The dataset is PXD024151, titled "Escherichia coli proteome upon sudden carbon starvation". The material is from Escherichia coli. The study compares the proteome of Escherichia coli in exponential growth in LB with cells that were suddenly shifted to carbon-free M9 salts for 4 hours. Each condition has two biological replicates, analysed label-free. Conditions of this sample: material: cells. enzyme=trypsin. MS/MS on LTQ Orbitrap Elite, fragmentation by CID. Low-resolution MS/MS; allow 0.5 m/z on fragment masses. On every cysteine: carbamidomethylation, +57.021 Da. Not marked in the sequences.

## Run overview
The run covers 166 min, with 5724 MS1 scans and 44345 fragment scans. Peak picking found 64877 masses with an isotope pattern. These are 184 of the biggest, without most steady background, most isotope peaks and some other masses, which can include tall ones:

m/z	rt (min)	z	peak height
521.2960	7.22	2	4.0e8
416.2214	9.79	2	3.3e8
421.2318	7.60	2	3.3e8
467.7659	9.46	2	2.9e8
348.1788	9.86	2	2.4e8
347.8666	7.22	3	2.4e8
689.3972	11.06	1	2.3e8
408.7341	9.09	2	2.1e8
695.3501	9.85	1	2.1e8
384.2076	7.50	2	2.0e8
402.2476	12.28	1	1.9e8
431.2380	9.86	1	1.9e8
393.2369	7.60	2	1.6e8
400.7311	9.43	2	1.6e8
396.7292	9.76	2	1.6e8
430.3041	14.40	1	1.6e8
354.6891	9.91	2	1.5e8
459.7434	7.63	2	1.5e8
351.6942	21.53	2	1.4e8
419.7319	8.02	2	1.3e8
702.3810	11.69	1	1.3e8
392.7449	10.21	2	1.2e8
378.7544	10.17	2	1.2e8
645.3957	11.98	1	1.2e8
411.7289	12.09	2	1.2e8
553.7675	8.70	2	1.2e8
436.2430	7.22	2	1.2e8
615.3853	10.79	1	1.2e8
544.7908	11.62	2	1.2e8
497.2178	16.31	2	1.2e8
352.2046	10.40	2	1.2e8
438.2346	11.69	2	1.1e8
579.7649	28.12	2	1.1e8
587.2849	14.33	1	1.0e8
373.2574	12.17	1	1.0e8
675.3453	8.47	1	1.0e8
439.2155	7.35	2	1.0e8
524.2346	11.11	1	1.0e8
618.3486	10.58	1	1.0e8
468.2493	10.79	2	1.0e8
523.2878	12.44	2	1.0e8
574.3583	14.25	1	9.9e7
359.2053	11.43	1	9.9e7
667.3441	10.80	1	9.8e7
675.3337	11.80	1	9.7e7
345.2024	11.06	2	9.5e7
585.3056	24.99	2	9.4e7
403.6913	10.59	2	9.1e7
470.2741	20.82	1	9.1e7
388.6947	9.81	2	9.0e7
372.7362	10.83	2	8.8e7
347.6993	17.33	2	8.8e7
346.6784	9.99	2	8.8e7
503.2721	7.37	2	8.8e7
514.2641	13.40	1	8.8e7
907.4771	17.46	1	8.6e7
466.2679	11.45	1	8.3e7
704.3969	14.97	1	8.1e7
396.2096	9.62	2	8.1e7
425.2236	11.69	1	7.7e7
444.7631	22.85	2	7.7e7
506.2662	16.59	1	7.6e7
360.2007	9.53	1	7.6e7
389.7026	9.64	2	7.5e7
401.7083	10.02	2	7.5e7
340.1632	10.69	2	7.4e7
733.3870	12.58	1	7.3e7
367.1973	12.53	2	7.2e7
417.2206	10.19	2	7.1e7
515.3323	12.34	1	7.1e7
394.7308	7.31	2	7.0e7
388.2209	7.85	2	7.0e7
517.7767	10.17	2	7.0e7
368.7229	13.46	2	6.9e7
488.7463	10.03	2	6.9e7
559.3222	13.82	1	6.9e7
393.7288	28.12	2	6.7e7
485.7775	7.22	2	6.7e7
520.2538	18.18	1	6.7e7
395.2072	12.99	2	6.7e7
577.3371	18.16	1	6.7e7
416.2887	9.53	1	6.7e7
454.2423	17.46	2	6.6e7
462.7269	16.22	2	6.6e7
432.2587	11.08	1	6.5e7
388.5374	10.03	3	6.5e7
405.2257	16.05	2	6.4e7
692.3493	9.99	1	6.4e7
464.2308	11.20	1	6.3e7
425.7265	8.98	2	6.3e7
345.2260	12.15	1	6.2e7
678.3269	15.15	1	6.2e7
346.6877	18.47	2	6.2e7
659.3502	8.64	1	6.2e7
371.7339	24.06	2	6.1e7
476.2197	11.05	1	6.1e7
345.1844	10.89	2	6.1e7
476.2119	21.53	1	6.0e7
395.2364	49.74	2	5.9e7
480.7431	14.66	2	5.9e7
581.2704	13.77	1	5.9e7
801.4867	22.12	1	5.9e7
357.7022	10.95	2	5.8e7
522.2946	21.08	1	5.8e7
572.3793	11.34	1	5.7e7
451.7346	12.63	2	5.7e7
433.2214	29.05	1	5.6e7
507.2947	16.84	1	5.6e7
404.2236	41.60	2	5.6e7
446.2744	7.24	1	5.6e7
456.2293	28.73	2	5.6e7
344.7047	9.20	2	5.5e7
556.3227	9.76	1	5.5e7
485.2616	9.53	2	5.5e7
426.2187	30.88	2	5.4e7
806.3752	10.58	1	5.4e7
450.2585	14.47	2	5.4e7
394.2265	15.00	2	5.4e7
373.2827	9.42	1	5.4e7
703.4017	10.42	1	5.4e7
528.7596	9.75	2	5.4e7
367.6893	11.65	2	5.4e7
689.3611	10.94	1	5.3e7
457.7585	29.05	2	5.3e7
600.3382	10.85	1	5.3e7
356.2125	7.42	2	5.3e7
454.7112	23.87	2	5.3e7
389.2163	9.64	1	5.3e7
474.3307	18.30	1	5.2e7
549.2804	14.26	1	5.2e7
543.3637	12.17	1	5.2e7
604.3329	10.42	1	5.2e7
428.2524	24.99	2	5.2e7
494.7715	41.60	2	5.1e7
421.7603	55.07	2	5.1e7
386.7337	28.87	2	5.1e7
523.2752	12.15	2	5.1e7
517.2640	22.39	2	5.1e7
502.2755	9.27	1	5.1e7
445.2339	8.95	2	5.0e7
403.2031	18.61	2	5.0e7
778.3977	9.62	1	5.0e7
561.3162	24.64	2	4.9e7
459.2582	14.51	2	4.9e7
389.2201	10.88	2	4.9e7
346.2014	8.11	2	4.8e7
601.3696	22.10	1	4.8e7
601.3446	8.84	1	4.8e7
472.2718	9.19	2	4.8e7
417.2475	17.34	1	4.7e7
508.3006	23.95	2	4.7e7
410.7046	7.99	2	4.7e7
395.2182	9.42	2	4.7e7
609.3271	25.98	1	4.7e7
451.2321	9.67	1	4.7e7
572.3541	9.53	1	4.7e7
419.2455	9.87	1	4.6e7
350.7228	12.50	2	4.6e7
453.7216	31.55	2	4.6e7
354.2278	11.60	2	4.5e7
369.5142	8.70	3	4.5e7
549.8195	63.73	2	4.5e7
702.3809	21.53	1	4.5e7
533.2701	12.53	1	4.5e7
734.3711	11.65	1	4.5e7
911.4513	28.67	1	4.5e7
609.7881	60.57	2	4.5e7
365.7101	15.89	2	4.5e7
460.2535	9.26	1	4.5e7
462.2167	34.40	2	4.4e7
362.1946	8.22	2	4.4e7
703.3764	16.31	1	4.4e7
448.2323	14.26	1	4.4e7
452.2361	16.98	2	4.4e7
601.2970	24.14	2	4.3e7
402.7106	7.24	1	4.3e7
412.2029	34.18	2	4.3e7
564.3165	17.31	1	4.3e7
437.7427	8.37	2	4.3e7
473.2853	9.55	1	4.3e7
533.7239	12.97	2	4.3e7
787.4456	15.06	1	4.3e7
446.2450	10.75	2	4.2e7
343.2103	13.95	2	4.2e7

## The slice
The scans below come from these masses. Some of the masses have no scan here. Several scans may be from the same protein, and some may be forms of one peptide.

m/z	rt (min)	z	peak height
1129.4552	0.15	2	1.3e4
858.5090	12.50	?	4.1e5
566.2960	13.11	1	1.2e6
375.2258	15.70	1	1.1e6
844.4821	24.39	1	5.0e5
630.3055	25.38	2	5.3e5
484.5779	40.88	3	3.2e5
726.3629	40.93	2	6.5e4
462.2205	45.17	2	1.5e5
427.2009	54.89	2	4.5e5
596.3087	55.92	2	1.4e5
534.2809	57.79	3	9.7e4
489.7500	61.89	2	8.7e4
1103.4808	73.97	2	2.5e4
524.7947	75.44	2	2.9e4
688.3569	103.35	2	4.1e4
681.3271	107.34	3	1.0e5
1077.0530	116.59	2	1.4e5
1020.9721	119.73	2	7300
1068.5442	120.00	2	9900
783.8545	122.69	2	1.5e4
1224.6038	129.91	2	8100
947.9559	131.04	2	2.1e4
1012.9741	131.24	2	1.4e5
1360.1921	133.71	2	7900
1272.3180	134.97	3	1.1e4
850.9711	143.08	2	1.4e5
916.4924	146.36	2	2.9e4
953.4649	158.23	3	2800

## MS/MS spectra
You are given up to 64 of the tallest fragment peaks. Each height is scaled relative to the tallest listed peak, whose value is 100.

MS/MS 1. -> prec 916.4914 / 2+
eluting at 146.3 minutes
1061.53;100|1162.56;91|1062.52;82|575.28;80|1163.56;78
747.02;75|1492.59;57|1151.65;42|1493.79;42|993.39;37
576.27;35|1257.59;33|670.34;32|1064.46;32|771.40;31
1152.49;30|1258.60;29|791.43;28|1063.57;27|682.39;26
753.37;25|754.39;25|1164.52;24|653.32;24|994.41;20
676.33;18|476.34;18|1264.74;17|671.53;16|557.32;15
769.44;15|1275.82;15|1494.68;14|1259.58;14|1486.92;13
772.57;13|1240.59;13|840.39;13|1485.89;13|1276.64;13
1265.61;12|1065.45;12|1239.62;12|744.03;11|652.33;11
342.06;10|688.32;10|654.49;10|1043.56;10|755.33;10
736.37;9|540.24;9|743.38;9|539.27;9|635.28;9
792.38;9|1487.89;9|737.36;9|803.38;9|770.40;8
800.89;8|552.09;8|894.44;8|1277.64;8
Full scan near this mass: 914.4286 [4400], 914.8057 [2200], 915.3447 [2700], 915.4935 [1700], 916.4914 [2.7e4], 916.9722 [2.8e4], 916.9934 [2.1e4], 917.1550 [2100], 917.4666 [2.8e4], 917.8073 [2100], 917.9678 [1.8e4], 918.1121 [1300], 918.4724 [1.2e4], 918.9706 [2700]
What it could be:
1. MTNPLLTPFELPPFSK [90%]
Protein: Oligopeptidase A (prlC, P27298)
Fragment annotation: 539.27 b5-H2O | 540.24 b5-NH3 | 557.32 b5 or y5-H2O | 575.28 y5 | 576.27 y5 M+1 | 652.33 b6-H2O | 653.32 b6-NH3 | 654.49 b6-NH3 M+1 | 670.34 b6 | 671.53 b6 M+1 | 688.32 y6 | 743.38 a7 or y13++ | 753.37 b7-H2O | 771.40 b7 | 772.57 b7 M+1 | 840.39 a8 | 1043.56 y9-H2O | 1061.53 y9 | 1062.52 y9 M+1 | 1162.56 y10 | 1163.56 y10 M+1 | 1239.62 b11-H2O | 1240.59 b11-NH3 | 1257.59 b11 | 1485.89 y13 | 1486.92 y13 M+1

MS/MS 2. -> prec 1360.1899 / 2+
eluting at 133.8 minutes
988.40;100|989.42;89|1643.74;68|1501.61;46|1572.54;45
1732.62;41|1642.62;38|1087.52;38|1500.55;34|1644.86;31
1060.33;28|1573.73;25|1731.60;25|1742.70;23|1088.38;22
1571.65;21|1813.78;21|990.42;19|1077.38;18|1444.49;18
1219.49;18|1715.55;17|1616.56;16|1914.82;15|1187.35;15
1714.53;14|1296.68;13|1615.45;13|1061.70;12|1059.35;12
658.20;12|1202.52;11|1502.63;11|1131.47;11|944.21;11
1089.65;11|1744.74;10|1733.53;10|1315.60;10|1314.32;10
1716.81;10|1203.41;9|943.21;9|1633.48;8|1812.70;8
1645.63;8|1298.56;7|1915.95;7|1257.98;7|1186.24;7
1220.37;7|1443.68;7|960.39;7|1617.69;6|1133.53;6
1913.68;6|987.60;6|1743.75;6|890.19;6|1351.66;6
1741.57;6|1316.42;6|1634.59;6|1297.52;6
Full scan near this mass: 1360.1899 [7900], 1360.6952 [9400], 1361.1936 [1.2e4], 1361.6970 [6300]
What it could be:
1. QYQEGSLTAVAAGEQVVPASELAAAMK [90%]
Protein: Transposase InsC for insertion element IS2A (insC1, P0CF40)
Fragment annotation: 658.20 y13++ | 890.19 b8-NH3 | 960.39 b9-H2O | 988.40 y10 | 1059.35 b10-H2O | 1060.33 b10-NH3 | 1077.38 b10 | 1087.52 y11 | 1088.38 y11 M+1 | 1131.47 b11-NH3 | 1202.52 b12-NH3 | 1203.41 b12-NH3 M+1 | 1219.49 b12 | 1220.37 b12 M+1 | 1443.68 y14 | 1500.55 y15 | 1571.65 y16 | 1642.62 y17 | 1731.60 b17 | 1812.70 y19

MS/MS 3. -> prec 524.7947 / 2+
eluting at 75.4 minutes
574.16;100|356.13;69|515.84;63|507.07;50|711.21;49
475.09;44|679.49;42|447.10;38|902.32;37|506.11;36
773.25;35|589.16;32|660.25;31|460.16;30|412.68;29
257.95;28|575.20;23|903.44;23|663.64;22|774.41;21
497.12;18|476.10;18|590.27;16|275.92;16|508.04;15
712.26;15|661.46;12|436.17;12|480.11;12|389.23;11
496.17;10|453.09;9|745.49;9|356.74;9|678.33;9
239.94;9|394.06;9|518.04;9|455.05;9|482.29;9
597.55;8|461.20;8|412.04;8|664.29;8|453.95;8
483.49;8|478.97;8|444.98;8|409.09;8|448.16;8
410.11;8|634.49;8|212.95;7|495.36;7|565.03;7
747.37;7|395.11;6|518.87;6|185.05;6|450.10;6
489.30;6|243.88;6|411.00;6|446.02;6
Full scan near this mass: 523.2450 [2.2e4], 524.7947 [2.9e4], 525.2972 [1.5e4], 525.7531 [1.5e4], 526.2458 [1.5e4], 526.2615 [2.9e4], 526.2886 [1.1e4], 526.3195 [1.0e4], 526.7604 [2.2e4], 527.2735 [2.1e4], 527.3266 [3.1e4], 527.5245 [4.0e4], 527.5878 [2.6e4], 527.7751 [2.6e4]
What it could be:
1. [Gln->pyro-Glu]-QLLHNALEK [99%]
Protein: Putative gluconeogenesis factor (ybhK, P75767)
Fragment annotation: 275.92 y2 | 356.13 y6++ | 389.23 y3 | 412.68 y7++ | 460.16 y4 | 461.20 y4 M+1 | 475.09 b4 | 476.10 b4 M+1 | 515.84 precursor-H2O++ | 574.16 y5 | 575.20 y5 M+1 | 589.16 b5 | 590.27 b5 M+1 | 660.25 b6 | 711.21 y6 | 712.26 y6 M+1 | 773.25 b7 | 774.41 b7 M+1 | 902.32 b8 | 903.44 b8 M+1

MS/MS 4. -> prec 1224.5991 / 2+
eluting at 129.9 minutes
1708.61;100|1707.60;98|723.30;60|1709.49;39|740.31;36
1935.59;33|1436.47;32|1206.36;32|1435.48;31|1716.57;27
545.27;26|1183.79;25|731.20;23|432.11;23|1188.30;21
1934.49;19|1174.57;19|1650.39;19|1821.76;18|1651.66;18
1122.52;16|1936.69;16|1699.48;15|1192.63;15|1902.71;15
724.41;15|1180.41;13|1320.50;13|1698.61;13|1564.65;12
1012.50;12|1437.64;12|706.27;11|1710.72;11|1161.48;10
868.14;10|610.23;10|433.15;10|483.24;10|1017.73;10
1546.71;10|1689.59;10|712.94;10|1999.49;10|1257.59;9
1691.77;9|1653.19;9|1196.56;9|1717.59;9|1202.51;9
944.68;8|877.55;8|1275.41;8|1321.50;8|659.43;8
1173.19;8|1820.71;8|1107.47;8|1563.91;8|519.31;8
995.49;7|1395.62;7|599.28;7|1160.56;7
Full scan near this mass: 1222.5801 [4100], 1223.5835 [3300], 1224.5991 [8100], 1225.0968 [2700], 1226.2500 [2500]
What it could be:
1. GEQVVNIGSQDM[Oxidation]NDDVWLTLAK [98%]
Protein: L-asparaginase 2 (ansB, P00805) (or a close relative)
Fragment annotation: 432.11 y4 | 545.27 y5 | 599.28 a6 | 610.23 b6-NH3 | 723.30 b7-NH3 | 724.41 b7-NH3 M+1 | 731.20 y6 | 740.31 b7 | 995.49 b10-NH3 | 1012.50 b10 | 1122.52 y20-H2O++ | 1174.57 y10 | 1321.50 y11 | 1436.47 y12 | 1437.64 y12 M+1 | 1564.65 y13 | 1651.66 y14 | 1689.59 a16 | 1708.61 y15 | 1709.49 y15 M+1 | 1821.76 y16 | 1935.59 y17 | 1936.69 y17 M+1

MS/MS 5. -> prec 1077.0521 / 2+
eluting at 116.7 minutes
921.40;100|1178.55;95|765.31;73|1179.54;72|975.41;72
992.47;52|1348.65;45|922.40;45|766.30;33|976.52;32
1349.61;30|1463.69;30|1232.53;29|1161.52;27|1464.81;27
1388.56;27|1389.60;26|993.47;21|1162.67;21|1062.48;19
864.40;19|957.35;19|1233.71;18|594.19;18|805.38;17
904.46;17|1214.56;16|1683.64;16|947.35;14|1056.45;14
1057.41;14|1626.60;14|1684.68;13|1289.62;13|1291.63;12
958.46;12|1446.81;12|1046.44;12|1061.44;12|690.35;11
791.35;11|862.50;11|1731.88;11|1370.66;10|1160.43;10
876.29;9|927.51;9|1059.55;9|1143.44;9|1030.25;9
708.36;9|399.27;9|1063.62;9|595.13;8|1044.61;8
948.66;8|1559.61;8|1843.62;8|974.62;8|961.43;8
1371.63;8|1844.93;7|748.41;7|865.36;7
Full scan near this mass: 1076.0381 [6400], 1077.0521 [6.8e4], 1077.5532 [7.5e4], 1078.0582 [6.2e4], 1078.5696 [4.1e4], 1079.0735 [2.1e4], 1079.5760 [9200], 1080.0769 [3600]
What it could be:
1. ALVDAGYDGIVSAGVGNGNLYK [99%]
Protein: L-asparaginase 2 (ansB, P00805)
Fragment annotation: 399.27 b4 | 594.19 y5 | 595.13 y5 M+1 | 690.35 b7 | 708.36 y6 | 748.41 y7-NH3 | 765.31 y7 | 766.30 y7 M+1 | 805.38 b8 | 864.40 y8 | 865.36 y8 M+1 | 904.46 y9-NH3 | 921.40 y9 | 922.40 y9 M+1 | 947.35 a10 | 957.35 b10-H2O | 958.46 b10-H2O M+1 | 974.62 y10-H2O | 975.41 b10 | 976.52 b10 M+1 | 992.47 y10 | 993.47 y10 M+1 | 1056.45 b11-H2O | 1061.44 y11-H2O | 1062.48 y11-NH3 | 1063.62 y11-NH3 M+1 | 1143.44 b12-H2O | 1161.52 b12 | 1162.67 b12 M+1 | 1178.55 y12 | 1179.54 y12 M+1 | 1214.56 b13-H2O | 1232.53 b13 | 1233.71 b13 M+1 | 1289.62 b14 | 1291.63 y13 | 1348.65 y14 | 1349.61 y14 M+1 | 1370.66 b15-H2O | 1388.56 b15 | 1389.60 b15 M+1 | 1463.69 y15 | 1464.81 y15 M+1 | 1559.61 b17 | 1626.60 y16 | 1683.64 y17 | 1684.68 y17 M+1

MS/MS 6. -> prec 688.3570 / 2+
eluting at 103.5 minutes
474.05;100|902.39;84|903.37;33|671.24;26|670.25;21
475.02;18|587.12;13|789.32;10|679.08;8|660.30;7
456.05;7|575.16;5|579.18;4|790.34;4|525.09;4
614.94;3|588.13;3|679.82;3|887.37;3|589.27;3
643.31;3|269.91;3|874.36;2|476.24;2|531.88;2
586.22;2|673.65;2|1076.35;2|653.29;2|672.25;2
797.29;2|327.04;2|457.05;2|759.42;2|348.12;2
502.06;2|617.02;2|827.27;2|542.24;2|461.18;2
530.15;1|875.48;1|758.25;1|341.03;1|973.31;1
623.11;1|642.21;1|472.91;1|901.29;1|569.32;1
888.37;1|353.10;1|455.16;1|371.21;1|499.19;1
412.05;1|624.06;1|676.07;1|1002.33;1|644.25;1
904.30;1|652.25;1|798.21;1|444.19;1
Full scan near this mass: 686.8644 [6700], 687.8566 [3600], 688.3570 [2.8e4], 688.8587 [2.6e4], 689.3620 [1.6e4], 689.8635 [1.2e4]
What it could be:
1. WIAHAPLLPGDGE [99%]
Protein: Transposase InsC for insertion element IS2A (insC1, P0CF40)
Fragment annotation: 456.05 y5-H2O | 457.05 y5-H2O M+1 | 474.05 y5 | 475.02 y5 M+1 | 579.18 b5 | 587.12 y6 | 588.13 y6 M+1 | 679.08 precursor-H2O++ | 789.32 b7 | 790.34 b7 M+1 | 797.29 y8 | 798.21 y8 M+1 | 874.36 a8 | 902.39 b8 | 903.37 b8 M+1 | 1076.35 y11

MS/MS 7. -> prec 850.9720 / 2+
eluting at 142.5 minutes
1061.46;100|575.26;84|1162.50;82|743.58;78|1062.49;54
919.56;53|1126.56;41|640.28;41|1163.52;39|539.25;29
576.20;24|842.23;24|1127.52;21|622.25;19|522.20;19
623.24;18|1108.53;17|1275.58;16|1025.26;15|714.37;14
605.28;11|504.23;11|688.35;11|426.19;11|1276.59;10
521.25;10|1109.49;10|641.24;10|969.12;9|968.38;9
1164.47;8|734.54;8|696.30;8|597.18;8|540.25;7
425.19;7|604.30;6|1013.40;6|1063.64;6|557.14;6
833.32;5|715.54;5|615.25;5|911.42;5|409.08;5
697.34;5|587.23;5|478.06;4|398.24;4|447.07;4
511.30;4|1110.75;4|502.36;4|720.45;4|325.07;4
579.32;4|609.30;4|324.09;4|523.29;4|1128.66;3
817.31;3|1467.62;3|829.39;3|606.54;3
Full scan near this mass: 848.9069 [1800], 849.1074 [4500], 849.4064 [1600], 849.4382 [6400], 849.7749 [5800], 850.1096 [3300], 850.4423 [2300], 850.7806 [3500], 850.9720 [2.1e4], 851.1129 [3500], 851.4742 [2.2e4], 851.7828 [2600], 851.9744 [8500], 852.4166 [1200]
Compared with scan 1, the neutral mass is about 131.04 Da lighter. Shared peaks include that scan's y5, y6, y9 and y10. Shifted by that mass: scan 1's b6 to 539.25 (b5 here), b7 to 640.28 (b6 here), b11 to 1126.56 (b10 here).
What it could be:
1. TNPLLTPFELPPFSK [99%]
Protein: Oligopeptidase A (prlC, P27298)
Fragment annotation: 398.24 a4 | 426.19 b4 | 478.06 y4 | 511.30 a5 | 521.25 b5-H2O | 522.20 b5-NH3 | 523.29 b5-NH3 M+1 | 539.25 b5 | 540.25 b5 M+1 | 575.26 y5 | 576.20 y5 M+1 | 622.25 b6-H2O | 640.28 b6 | 641.24 b6 M+1 | 688.35 y6 | 720.45 b7-NH3 | 734.54 y13-H2O++ | 743.58 y13++ | 817.31 y7 | 842.23 precursor-H2O++ | 1013.40 b9 | 1061.46 y9 | 1062.49 y9 M+1 | 1108.53 b10-H2O | 1126.56 b10 | 1127.52 b10 M+1 | 1162.50 y10 | 1163.52 y10 M+1 | 1275.58 y11 | 1276.59 y11 M+1

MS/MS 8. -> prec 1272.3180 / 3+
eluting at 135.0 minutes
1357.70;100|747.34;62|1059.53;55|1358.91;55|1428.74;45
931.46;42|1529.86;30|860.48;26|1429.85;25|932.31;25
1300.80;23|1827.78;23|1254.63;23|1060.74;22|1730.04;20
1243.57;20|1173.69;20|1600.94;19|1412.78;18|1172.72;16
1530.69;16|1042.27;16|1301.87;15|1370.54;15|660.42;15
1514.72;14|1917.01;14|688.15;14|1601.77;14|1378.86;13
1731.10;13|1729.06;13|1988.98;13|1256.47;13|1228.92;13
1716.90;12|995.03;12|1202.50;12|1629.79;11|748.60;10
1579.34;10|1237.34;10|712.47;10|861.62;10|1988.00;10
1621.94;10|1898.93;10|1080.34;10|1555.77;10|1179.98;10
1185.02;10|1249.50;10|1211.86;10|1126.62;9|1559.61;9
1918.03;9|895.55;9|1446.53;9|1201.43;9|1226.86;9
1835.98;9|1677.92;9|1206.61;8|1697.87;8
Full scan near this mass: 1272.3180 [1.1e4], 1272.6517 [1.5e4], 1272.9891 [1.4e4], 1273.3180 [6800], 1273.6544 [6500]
What it could be:
1. IM[Oxidation]ENALTANNNKIDAVVASNDATAGGAIQALSAQGLSGK [99%]
Protein: D-xylose-binding periplasmic protein (xylF, P37387)
Fragment annotation: 660.42 y7 | 688.15 b6 | 747.34 y8 | 860.48 y9 or b8 | 931.46 y10 | 932.31 y10 M+1 | 1059.53 y11 | 1172.72 y12 | 1185.02 b23-H2O++ | 1202.50 b11 | 1243.57 y13 or y27++ | 1300.80 y14 | 1301.87 y14 M+1 | 1357.70 y15 | 1378.86 b28++ | 1428.74 y16 | 1429.85 y16 M+1 | 1529.86 y17 | 1530.69 y17 M+1 | 1600.94 y18 | 1601.77 y18 M+1 | 1629.79 b15 | 1677.92 b34++ | 1827.78 b17 | 1898.93 b18 | 1917.01 y21 | 1918.03 y21 M+1 | 1988.00 y22 | 1988.98 y22 M+1

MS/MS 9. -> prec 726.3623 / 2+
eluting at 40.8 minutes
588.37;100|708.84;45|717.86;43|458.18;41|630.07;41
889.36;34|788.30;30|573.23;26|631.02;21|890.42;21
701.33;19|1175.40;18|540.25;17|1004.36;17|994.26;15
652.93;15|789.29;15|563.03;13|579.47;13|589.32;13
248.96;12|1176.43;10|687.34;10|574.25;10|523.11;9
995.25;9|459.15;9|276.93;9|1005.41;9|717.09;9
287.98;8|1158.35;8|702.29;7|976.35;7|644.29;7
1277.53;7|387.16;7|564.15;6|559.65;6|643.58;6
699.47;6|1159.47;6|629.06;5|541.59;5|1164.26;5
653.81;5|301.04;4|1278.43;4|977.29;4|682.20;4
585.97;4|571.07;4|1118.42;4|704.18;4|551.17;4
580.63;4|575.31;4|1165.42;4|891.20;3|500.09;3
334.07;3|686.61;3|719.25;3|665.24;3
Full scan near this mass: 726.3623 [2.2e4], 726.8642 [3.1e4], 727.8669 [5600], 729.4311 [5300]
What it could be:
1. FEGNDTSKDAVLR [99%]
Protein: Outer membrane protein assembly factor BamA (bamA, P0A942)
Fragment annotation: 248.96 a2 | 276.93 b2 | 287.98 y2 | 334.07 b3 | 387.16 y3 | 458.18 y4 | 459.15 y4 M+1 | 559.65 y10++ | 563.03 b5 | 564.15 b5 M+1 | 573.23 y5 | 574.25 y5 M+1 | 588.37 y11++ | 652.93 y12++ | 701.33 y6 | 702.29 y6 M+1 | 717.09 precursor-H2O++ | 788.30 y7 | 789.29 y7 M+1 | 889.36 y8 | 890.42 y8 M+1 | 976.35 b9-H2O | 994.26 b9 | 995.25 b9 M+1 | 1004.36 y9 | 1005.41 y9 M+1 | 1118.42 y10 | 1158.35 y11-NH3 | 1159.47 y11-NH3 M+1 | 1164.26 b11 | 1165.42 b11 M+1 | 1175.40 y11 | 1176.43 y11 M+1 | 1277.53 b12 | 1278.43 b12 M+1

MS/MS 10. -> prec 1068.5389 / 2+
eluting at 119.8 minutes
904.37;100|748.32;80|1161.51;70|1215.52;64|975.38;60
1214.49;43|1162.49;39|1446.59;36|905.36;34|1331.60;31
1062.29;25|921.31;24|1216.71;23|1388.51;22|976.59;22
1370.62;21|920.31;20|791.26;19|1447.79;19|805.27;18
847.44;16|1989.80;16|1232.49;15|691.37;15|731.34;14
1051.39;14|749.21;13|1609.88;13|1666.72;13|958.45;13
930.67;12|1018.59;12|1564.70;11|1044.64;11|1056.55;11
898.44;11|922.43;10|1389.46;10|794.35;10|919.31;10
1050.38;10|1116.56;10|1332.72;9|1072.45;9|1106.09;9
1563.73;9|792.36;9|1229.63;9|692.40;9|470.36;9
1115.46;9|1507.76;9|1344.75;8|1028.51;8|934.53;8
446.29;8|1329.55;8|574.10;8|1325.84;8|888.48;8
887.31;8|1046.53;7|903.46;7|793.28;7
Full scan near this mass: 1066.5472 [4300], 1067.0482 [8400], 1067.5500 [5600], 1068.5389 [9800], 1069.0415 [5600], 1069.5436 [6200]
What it could be:
1. ALVDAGYDGIVSAGVGNGN[Ammonia-loss]LYK [35%]
2. ALVDAGYDGIVSAGVGN[Ammonia-loss]GNLYK [35%]
Protein: L-asparaginase 2 (ansB, P00805), if the peptide is right
Fragment annotation (first sequence): 470.36 b5 | 691.37 y6 | 731.34 y7-NH3 | 748.32 y7 | 749.21 y7 M+1 | 805.27 b8 | 847.44 y8 | 887.31 y9-NH3 | 904.37 y9 | 905.36 y9 M+1 | 958.45 y10-NH3 or b10-NH3 | 975.38 y10 or b10 | 1046.53 a11 | 1062.29 y11 | 1161.51 y12 | 1162.49 y12 M+1 | 1214.49 b13-H2O | 1232.49 b13 | 1331.60 y14 | 1332.72 y14 M+1 | 1370.62 b15-H2O | 1388.51 b15 | 1389.46 b15 M+1 | 1446.59 y15 | 1447.79 y15 M+1 | 1609.88 y16 | 1666.72 y17 | 1989.80 b21

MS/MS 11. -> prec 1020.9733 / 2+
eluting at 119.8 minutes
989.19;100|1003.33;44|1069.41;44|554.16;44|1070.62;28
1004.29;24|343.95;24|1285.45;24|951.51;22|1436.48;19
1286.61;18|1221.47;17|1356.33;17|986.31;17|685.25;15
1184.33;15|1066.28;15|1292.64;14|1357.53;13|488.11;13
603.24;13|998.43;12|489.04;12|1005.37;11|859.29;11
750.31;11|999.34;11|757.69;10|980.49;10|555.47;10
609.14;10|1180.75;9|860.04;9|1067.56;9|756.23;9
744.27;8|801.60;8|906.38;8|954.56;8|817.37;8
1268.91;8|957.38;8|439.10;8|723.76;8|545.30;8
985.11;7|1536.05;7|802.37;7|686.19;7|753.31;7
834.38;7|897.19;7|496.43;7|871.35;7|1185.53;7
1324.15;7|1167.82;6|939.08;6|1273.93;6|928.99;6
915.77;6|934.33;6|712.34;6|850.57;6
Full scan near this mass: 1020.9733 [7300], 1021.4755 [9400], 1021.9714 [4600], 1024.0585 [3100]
What it could be:
1. [Gln->pyro-Glu]-QVIDDMATDATM[Oxidation]FDVNKK [99%]
Protein: Uncharacterized lipoprotein YdcL (ydcL, P64452)
Fragment annotation: 439.10 b4 | 488.11 y4 | 554.16 b5 | 603.24 y5 | 685.25 b6 | 686.19 b6 M+1 | 744.27 y13++ | 750.31 y6 | 756.23 b7 | 859.29 y15++ | 897.19 y7 | 915.77 y16++ | 998.43 y8 | 1069.41 y9 | 1184.33 y10 | 1185.53 y10 M+1 | 1285.45 y11 | 1286.61 y11 M+1

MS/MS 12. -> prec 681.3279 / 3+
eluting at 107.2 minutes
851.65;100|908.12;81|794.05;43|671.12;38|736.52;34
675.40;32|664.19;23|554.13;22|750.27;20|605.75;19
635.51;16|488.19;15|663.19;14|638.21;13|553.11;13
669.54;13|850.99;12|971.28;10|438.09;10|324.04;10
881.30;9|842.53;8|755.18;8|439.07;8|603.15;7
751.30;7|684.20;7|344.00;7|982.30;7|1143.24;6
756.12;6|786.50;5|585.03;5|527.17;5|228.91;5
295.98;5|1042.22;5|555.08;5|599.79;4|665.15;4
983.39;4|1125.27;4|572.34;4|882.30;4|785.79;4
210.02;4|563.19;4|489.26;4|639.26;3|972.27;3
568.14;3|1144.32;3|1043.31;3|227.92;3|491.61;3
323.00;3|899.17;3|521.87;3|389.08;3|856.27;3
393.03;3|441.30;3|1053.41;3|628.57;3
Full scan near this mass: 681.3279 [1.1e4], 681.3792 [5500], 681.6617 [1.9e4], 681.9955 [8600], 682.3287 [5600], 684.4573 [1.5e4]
Against scan 11, this peptide measures about 1.03 Da heavier. Shared peaks include scan 11's y4, y5 and y6.
What it could be:
1. QVIDDMATDATMFDVNKK [99%]
Protein: Uncharacterized lipoprotein YdcL (ydcL, P64452)
Fragment annotation: 210.02 b2-H2O | 227.92 b2 | 323.00 b3-H2O | 324.04 b3-NH3 | 389.08 y3 | 438.09 b4-H2O | 488.19 y4 | 489.26 y4 M+1 | 527.17 y9++ | 553.11 b5-H2O | 554.13 b5-NH3 | 555.08 b5-NH3 M+1 | 603.15 y5 | 605.75 y16+++ | 635.51 y11++ | 671.12 y12++ | 675.40 precursor-H2O+++ | 684.20 b6-H2O | 736.52 y13++ | 750.27 y6 | 751.30 y6 M+1 | 755.18 b7-H2O | 794.05 y14++ | 842.53 y15-H2O++ | 851.65 y15++ | 856.27 b8-H2O | 881.30 y7 | 882.30 y7 M+1 | 908.12 y16++ | 971.28 b9-H2O | 972.27 b9-H2O M+1 | 982.30 y8 | 983.39 y8 M+1 | 1053.41 y9

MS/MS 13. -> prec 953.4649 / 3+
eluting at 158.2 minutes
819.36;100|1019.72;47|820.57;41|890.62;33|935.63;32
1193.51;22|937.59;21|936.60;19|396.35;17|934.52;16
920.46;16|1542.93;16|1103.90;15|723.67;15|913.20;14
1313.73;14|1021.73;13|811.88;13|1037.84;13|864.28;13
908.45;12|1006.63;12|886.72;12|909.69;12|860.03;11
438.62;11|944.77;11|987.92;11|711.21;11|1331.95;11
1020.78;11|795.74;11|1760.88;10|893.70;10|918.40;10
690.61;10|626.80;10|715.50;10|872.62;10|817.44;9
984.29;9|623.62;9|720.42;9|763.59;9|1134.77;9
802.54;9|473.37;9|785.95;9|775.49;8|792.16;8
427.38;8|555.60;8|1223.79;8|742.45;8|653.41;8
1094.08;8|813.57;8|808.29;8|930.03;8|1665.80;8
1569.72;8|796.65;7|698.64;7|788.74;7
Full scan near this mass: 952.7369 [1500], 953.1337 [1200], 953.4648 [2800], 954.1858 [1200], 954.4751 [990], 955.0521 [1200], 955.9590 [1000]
What it could be: not identified

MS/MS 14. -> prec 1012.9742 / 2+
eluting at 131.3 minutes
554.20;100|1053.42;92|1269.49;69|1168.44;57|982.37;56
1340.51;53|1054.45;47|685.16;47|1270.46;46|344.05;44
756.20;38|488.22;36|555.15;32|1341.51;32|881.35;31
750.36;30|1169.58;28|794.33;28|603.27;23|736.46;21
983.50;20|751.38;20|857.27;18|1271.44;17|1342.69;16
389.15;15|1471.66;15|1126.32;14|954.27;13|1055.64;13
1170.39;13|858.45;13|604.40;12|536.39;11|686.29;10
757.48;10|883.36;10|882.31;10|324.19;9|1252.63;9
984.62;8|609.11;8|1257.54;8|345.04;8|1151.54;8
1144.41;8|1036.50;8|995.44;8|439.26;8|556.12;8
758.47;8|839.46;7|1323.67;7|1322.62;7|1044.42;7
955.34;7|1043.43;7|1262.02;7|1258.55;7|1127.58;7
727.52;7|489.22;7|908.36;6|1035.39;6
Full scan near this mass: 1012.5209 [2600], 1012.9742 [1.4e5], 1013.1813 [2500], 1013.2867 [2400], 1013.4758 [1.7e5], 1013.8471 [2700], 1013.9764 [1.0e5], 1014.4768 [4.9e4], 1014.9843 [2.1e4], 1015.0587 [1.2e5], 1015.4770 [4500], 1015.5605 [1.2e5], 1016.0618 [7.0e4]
Relative to scan 11, the neutral mass is about 16.00 Da lighter. The peaks in common include scan 11's b4, b5, b6, b7, y4, y5 and y6. Shifted by that mass: scan 11's y7 to 881.35, y8 to 982.37, y9 to 1053.42, y10 to 1168.44, y11 to 1269.49.
What it could be:
1. [Gln->pyro-Glu]-QVIDDMATDATMFDVNKK [99%]
Protein: Uncharacterized lipoprotein YdcL (ydcL, P64452)
Fragment annotation: 324.19 b3 | 389.15 y3 | 439.26 b4 | 488.22 y4 | 489.22 y4 M+1 | 554.20 b5 | 555.15 b5 M+1 | 603.27 y5 | 604.40 y5 M+1 | 685.16 b6 | 686.29 b6 M+1 | 736.46 y13++ | 750.36 y6 | 756.20 b7 | 857.27 b8 | 881.35 y7 | 882.31 y7 M+1 | 908.36 y16++ | 954.27 b9-H2O | 982.37 y8 | 983.50 y8 M+1 | 1035.39 y9-H2O | 1036.50 y9-NH3 | 1043.43 b10 | 1053.42 y9 | 1054.45 y9 M+1 | 1126.32 b11-H2O | 1144.41 b11 | 1168.44 y10 | 1169.58 y10 M+1 | 1269.49 y11 | 1270.46 y11 M+1 | 1322.62 y12-H2O | 1340.51 y12 | 1341.51 y12 M+1 | 1471.66 y13

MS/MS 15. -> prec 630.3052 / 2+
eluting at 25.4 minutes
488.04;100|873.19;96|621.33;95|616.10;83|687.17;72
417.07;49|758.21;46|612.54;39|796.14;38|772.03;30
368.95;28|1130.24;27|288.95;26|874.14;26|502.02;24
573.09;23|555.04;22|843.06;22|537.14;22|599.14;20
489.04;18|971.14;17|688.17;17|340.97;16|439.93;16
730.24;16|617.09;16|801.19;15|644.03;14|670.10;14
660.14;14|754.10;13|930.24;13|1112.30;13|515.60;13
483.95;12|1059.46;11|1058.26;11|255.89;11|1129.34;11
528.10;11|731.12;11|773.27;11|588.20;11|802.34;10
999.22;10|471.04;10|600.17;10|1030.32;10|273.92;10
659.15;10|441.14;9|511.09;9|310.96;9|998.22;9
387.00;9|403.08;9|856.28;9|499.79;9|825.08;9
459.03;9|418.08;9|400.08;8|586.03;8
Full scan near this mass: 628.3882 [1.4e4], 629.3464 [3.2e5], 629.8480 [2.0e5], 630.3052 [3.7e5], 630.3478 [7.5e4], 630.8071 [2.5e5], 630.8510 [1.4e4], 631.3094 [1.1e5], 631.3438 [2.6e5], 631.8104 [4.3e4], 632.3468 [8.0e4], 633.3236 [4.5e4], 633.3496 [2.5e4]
What it could be:
1. ADSIDAAQAQNR [99%]
Protein: Uncharacterized protein YhcN (yhcN, P64614)
Fragment annotation: 255.89 b3-H2O | 273.92 b3 | 288.95 y2 | 368.95 b4-H2O | 387.00 b4 | 417.07 y3 | 418.08 y3 M+1 | 471.04 y4-NH3 | 483.95 b5-H2O | 488.04 y4 | 489.04 y4 M+1 | 502.02 b5 | 537.14 y10++ | 555.04 b6-H2O | 573.09 b6 | 599.14 y5-NH3 | 600.17 y5-NH3 M+1 | 616.10 y5 | 617.09 y5 M+1 | 621.33 precursor-H2O++ | 644.03 b7 | 670.10 y6-NH3 | 687.17 y6 | 688.17 y6 M+1 | 754.10 b8-H2O | 758.21 y7 | 772.03 b8 | 873.19 y8 | 874.14 y8 M+1

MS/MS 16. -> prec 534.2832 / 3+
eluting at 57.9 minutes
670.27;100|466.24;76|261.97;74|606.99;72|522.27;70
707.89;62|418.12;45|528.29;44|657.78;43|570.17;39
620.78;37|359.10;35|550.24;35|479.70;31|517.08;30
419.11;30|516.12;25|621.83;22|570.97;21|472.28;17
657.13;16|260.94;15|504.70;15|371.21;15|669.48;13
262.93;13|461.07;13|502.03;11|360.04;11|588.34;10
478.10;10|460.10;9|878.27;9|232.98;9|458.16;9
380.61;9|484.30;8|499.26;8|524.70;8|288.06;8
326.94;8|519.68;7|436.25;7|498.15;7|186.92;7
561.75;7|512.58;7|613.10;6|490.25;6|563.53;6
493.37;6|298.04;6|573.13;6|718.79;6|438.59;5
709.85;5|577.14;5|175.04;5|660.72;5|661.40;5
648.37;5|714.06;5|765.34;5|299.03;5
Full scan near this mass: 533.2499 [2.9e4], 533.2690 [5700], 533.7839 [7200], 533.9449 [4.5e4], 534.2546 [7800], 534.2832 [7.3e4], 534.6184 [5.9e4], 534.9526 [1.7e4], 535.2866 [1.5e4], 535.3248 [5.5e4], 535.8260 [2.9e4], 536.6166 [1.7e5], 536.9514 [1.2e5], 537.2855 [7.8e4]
What it could be:
1. ADTTLNNGLKDVPSR [99%]
Protein: D-xylose-binding periplasmic protein (xylF, P37387)
Fragment annotation: 175.04 y1 | 186.92 b2 | 261.97 y2 | 288.06 b3 | 359.10 y3 | 360.04 y3 M+1 | 371.21 b4-H2O | 436.25 y8++ | 458.16 y4 | 472.28 y13+++ | 484.30 b5-H2O or y9-H2O++ | 493.37 y9++ | 528.29 precursor-H2O+++ | 550.24 y10++ | 588.34 a6 | 606.99 y11++ | 657.78 y12++ | 670.27 b13++ | 707.89 y13++ | 714.06 b14++ | 765.34 y14++

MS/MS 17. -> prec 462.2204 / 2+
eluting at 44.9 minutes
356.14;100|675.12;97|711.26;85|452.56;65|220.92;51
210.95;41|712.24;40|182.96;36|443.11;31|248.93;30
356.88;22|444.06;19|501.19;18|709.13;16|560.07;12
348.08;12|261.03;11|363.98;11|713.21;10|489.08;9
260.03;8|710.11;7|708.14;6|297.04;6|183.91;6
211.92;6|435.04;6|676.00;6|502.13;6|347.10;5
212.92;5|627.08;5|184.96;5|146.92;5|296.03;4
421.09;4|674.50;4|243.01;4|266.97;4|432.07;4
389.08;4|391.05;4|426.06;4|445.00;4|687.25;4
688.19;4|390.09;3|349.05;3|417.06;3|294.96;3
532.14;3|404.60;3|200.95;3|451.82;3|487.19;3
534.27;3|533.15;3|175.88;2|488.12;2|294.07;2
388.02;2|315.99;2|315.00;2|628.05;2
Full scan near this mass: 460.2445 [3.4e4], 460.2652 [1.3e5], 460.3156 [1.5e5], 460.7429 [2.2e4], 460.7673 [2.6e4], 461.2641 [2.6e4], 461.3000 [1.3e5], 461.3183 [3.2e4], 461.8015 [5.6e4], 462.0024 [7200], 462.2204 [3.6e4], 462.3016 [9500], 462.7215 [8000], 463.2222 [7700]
What it could be:
1. TFDAPGGMK [95%]
Protein: Thiol:disulfide interchange protein DsbG (dsbG, P58320)
Fragment annotation: 146.92 y1 | 220.92 a2 | 248.93 b2 | 260.03 y2-H2O | 261.03 y2-NH3 | 363.98 b3 | 417.06 b4-H2O | 435.04 b4 | 489.08 y5 | 532.14 b5 | 560.07 y6 | 675.12 y7 | 676.00 y7 M+1

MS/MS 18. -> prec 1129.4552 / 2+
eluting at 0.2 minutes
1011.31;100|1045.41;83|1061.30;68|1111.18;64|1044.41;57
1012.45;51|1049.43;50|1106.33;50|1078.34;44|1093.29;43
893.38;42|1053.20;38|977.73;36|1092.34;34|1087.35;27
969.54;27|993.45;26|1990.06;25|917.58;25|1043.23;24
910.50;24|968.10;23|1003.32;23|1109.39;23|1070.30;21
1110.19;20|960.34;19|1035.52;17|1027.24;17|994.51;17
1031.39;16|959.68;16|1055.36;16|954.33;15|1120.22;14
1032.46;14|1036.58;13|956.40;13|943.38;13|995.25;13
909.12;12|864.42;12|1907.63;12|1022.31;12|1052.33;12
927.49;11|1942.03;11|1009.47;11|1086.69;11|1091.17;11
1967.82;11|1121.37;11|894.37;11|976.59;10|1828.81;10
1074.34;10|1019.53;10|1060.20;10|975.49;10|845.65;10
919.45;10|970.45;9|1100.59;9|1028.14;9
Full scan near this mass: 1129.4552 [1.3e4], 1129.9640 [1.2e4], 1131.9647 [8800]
What it could be: no confident match

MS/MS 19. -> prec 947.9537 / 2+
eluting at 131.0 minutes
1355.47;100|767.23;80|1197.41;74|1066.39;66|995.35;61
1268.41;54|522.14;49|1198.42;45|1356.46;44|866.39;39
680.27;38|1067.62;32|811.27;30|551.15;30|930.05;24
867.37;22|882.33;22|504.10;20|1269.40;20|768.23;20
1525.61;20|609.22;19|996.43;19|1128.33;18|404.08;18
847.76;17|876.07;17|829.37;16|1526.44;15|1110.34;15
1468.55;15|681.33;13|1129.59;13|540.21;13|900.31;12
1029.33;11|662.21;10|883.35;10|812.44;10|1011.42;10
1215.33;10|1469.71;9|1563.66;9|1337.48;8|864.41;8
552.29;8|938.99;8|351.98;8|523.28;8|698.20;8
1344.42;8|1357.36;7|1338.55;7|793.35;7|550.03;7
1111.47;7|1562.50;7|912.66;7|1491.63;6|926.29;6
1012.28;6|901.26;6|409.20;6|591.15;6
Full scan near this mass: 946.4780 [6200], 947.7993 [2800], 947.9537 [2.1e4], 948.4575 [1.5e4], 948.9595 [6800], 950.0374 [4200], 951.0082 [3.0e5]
What it could be:
1. GSGPAGLSAMAEVSEFAGTR [99%]
Protein: tRNA(Ile)-lysidine synthase (tilS, Q8X8W8)
Fragment annotation: 351.98 b5-H2O | 404.08 y4 | 409.20 b6-H2O | 522.14 b7-H2O | 523.28 b7-H2O M+1 | 540.21 b7 | 551.15 y5 | 552.29 y5 M+1 | 609.22 b8-H2O | 662.21 y6-H2O | 680.27 y6 | 681.33 y6 M+1 | 698.20 b9 | 767.23 y7 | 768.23 y7 M+1 | 811.27 b10-H2O | 812.44 b10-H2O M+1 | 829.37 b10 | 847.76 y17++ | 866.39 y8 | 867.37 y8 M+1 | 876.07 y18++ | 882.33 b11-H2O | 883.35 b11-H2O M+1 | 900.31 b11 | 901.26 b11 M+1 | 938.99 precursor-H2O++ | 995.35 y9 | 996.43 y9 M+1 | 1011.42 b12-H2O | 1012.28 b12-H2O M+1 | 1029.33 b12 | 1066.39 y10 | 1110.34 b13-H2O | 1111.47 b13-H2O M+1 | 1128.33 b13 | 1197.41 y11 | 1198.42 y11 M+1 | 1215.33 b14 | 1268.41 y12 | 1269.40 y12 M+1 | 1337.48 y13-H2O | 1344.42 b15 | 1355.47 y13 | 1356.46 y13 M+1 | 1468.55 y14 | 1469.71 y14 M+1 | 1491.63 b16 | 1525.61 y15 | 1526.44 y15 M+1 | 1562.50 b17

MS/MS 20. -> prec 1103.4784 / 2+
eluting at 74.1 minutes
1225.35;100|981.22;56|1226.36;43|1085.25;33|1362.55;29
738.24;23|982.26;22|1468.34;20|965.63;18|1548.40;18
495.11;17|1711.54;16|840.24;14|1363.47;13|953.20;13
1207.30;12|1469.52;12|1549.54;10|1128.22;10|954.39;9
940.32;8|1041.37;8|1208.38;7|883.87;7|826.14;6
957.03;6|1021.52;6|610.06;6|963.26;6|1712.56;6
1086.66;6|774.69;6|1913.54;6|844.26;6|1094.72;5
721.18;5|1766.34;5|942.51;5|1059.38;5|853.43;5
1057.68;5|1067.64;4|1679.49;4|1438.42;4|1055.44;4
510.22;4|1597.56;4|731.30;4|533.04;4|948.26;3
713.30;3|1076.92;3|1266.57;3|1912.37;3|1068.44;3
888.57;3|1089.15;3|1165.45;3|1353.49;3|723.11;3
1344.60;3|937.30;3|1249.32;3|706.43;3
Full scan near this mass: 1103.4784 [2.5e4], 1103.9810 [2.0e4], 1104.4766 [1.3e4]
What it could be:
1. YLYSMGEHPSTSDQDNSFK [99%]
Protein: Outer membrane protein assembly factor BamA (bamA, P0A942)
Fragment annotation: 495.11 y4 | 610.06 y5 | 721.18 y6-NH3 | 738.24 y6 | 774.69 y14++ | 826.14 b7-H2O | 840.24 y15++ | 844.26 b7 | 853.43 y7 | 883.87 y16++ | 940.32 y8 | 953.20 a8 | 963.26 b8-H2O | 965.63 y17++ | 981.22 b8 | 982.26 b8 M+1 | 1041.37 y9 | 1128.22 y10 | 1165.45 b10 | 1207.30 y11-H2O | 1225.35 y11 | 1226.36 y11 M+1 | 1266.57 b11 | 1353.49 b12 | 1362.55 y12 | 1363.47 y12 M+1 | 1468.34 b13 | 1469.52 b13 M+1 | 1548.40 y14 | 1549.54 y14 M+1 | 1679.49 y15 | 1711.54 b15 | 1712.56 b15 M+1

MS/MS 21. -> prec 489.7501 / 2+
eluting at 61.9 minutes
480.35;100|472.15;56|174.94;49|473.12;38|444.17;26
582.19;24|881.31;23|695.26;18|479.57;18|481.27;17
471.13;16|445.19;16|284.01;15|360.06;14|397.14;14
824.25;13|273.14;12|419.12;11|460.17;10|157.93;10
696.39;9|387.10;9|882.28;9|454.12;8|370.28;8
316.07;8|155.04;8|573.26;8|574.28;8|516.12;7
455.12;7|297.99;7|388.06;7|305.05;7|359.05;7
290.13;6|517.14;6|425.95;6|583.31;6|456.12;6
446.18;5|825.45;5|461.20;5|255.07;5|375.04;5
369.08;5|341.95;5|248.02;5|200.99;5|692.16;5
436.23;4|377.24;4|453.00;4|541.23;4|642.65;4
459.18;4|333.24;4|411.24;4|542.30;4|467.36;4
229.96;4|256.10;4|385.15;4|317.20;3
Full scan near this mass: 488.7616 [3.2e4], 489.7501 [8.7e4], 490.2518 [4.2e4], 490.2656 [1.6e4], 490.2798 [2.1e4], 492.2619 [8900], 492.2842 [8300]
What it could be:
1. PGELYNGTK [99%]
Protein: Outer membrane protein assembly factor BamA (bamA, P0A942)
Fragment annotation: 155.04 b2 | 229.96 y2-H2O | 248.02 y2 | 284.01 b3 | 305.05 y3 | 369.08 a4 | 397.14 b4 | 419.12 y4 | 480.35 precursor-H2O++ | 582.19 y5 | 583.31 y5 M+1 | 695.26 y6 | 696.39 y6 M+1 | 824.25 y7 | 825.45 y7 M+1 | 881.31 y8 | 882.28 y8 M+1

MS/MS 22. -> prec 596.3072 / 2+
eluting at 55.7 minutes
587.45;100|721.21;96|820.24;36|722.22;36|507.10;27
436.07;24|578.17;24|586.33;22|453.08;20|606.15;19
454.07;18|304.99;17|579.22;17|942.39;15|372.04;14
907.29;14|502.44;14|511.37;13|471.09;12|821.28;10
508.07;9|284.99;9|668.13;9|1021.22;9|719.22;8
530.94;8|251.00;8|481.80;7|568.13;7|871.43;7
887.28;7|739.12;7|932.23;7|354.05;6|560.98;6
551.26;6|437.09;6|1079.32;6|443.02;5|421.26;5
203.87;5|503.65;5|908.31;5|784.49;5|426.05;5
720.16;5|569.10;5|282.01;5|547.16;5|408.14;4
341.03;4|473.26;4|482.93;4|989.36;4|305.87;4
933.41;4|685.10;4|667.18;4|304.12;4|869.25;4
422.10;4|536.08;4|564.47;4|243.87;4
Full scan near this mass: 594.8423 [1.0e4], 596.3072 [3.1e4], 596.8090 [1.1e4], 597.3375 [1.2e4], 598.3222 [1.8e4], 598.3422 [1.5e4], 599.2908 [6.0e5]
What it could be:
1. LGNSVDVAMTGK [99%]
Protein: Aerobic respiration control sensor protein ArcB (arcB, P0AEC3)
Fragment annotation: 203.87 y2 | 284.99 b3 | 304.99 y3 | 354.05 b4-H2O | 372.04 b4 | 436.07 y4 | 437.09 y4 M+1 | 443.02 a5 | 453.08 b5-H2O | 471.09 b5 | 507.10 y5 | 508.07 y5 M+1 | 511.37 y10++ | 568.13 b6-H2O | 587.45 precursor-H2O++ | 606.15 y6 | 667.18 b7-H2O | 668.13 b7-NH3 | 685.10 b7 | 721.21 y7 | 722.22 y7 M+1 | 739.12 b8-NH3 | 820.24 y8 | 821.28 y8 M+1 | 869.25 b9-H2O | 887.28 b9 | 907.29 y9 | 908.31 y9 M+1 | 1021.22 y10

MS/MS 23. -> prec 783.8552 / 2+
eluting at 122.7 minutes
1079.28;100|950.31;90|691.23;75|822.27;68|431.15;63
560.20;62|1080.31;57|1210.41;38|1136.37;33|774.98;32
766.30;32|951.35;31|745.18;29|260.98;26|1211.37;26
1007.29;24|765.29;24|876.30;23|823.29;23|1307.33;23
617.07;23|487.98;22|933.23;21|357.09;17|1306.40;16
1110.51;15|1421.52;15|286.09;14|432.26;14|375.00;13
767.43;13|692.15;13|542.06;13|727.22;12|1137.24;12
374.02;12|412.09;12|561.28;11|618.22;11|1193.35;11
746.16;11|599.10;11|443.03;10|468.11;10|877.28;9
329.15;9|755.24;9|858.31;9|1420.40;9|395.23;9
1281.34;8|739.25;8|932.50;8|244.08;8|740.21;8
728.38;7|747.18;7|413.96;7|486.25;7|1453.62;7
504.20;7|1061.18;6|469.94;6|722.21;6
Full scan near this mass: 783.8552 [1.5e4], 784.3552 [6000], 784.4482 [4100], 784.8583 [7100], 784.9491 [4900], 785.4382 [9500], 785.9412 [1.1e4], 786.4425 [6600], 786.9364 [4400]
What it could be:
1. IGDAMEQMMEGLNK [99%]
Protein: Putative inorganic phosphate export protein YjbB (yjbB, Q8X5Z7)
Fragment annotation: 244.08 y2-NH3 | 260.98 y2 | 286.09 b3 | 329.15 a4 | 357.09 b4 | 374.02 y3 | 412.09 y7++ | 431.15 y4 | 432.26 y4 M+1 | 487.98 b5 | 560.20 y5 | 561.28 y5 M+1 | 599.10 b6-H2O | 617.07 b6 | 618.22 b6 M+1 | 691.23 y6 | 692.15 y6 M+1 | 727.22 b7-H2O or y13++ | 745.18 b7 | 746.16 b7 M+1 | 774.98 precursor-H2O++ | 822.27 y7 | 823.29 y7 M+1 | 858.31 b8-H2O | 876.30 b8 | 877.28 b8 M+1 | 932.50 y8-H2O | 950.31 y8 | 951.35 y8 M+1 | 1007.29 b9 | 1079.28 y9 | 1080.31 y9 M+1 | 1136.37 b10 | 1137.24 b10 M+1 | 1193.35 b11 | 1210.41 y10 | 1211.37 y10 M+1 | 1281.34 y11 | 1306.40 b12 | 1420.40 b13 | 1453.62 y13

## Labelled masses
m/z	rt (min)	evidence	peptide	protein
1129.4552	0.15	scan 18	unlabelled	-
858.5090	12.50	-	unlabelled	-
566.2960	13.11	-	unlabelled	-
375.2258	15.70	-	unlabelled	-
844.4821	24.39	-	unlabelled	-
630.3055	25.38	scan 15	ADSIDAAQAQNR	yhcN
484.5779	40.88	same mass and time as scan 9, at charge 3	FEGNDTSKDAVLR	bamA
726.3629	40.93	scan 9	FEGNDTSKDAVLR	bamA
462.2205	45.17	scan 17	TFDAPGGMK	dsbG
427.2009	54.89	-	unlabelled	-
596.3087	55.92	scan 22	LGNSVDVAMTGK	arcB
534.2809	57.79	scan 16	ADTTLNNGLKDVPSR	xylF
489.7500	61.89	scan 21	PGELYNGTK	bamA
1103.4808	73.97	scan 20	YLYSMGEHPSTSDQDNSFK	bamA
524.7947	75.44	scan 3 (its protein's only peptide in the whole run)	[Gln->pyro-Glu]-QLLHNALEK	ybhK (rests on one peptide)
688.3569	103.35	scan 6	WIAHAPLLPGDGE	insC1
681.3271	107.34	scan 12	QVIDDMATDATMFDVNKK	ydcL
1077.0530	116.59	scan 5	ALVDAGYDGIVSAGVGNGNLYK	ansB
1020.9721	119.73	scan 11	[Gln->pyro-Glu]-QVIDDMATDATM[Oxidation]FDVNKK	ydcL
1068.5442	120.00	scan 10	ALVDAGYDGIVSAGVGNGN[Ammonia-loss]LYK (only a guess)	ansB, if the peptide is right
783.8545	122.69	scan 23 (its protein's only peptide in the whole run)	IGDAMEQMMEGLNK	yjbB (rests on one peptide)
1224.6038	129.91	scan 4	GEQVVNIGSQDM[Oxidation]NDDVWLTLAK	ansB (or a close relative)
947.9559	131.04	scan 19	GSGPAGLSAMAEVSEFAGTR	tilS
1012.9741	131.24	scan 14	[Gln->pyro-Glu]-QVIDDMATDATMFDVNKK	ydcL
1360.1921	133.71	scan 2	QYQEGSLTAVAAGEQVVPASELAAAMK	insC1
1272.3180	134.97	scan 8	IM[Oxidation]ENALTANNNKIDAVVASNDATAGGAIQALSAQGLSGK	xylF
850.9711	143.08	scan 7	TNPLLTPFELPPFSK	prlC
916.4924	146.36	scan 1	MTNPLLTPFELPPFSK	prlC
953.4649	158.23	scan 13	unlabelled	-

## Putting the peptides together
- Scans 1 and 7: 2 peptides of Oligopeptidase A (prlC, P27298). These scans cover residues 1-16 of its 680 residues.
- Scans 2 and 6: 2 peptides of Transposase InsC for insertion element IS2A (insC1, P0CF40). These scans cover residues 52-78 and 109-121 of its 121 residues.
- Scans 4 and 5: 2 peptides of L-asparaginase 2 (ansB, P00805). These scans cover residues 72-93 and 252-273 of its 348 residues. 1 of the peptides could also come from a close relative. Scan 10 may belong here too.
- Scans 8 and 16: 2 peptides of D-xylose-binding periplasmic protein (xylF, P37387). These scans cover residues 200-238 and 289-303 of its 330 residues.
- Scans 9, 20 and 21: 3 peptides of Outer membrane protein assembly factor BamA (bamA, P0A942). These scans cover residues 292-300, 354-366 and 548-566 of its 810 residues.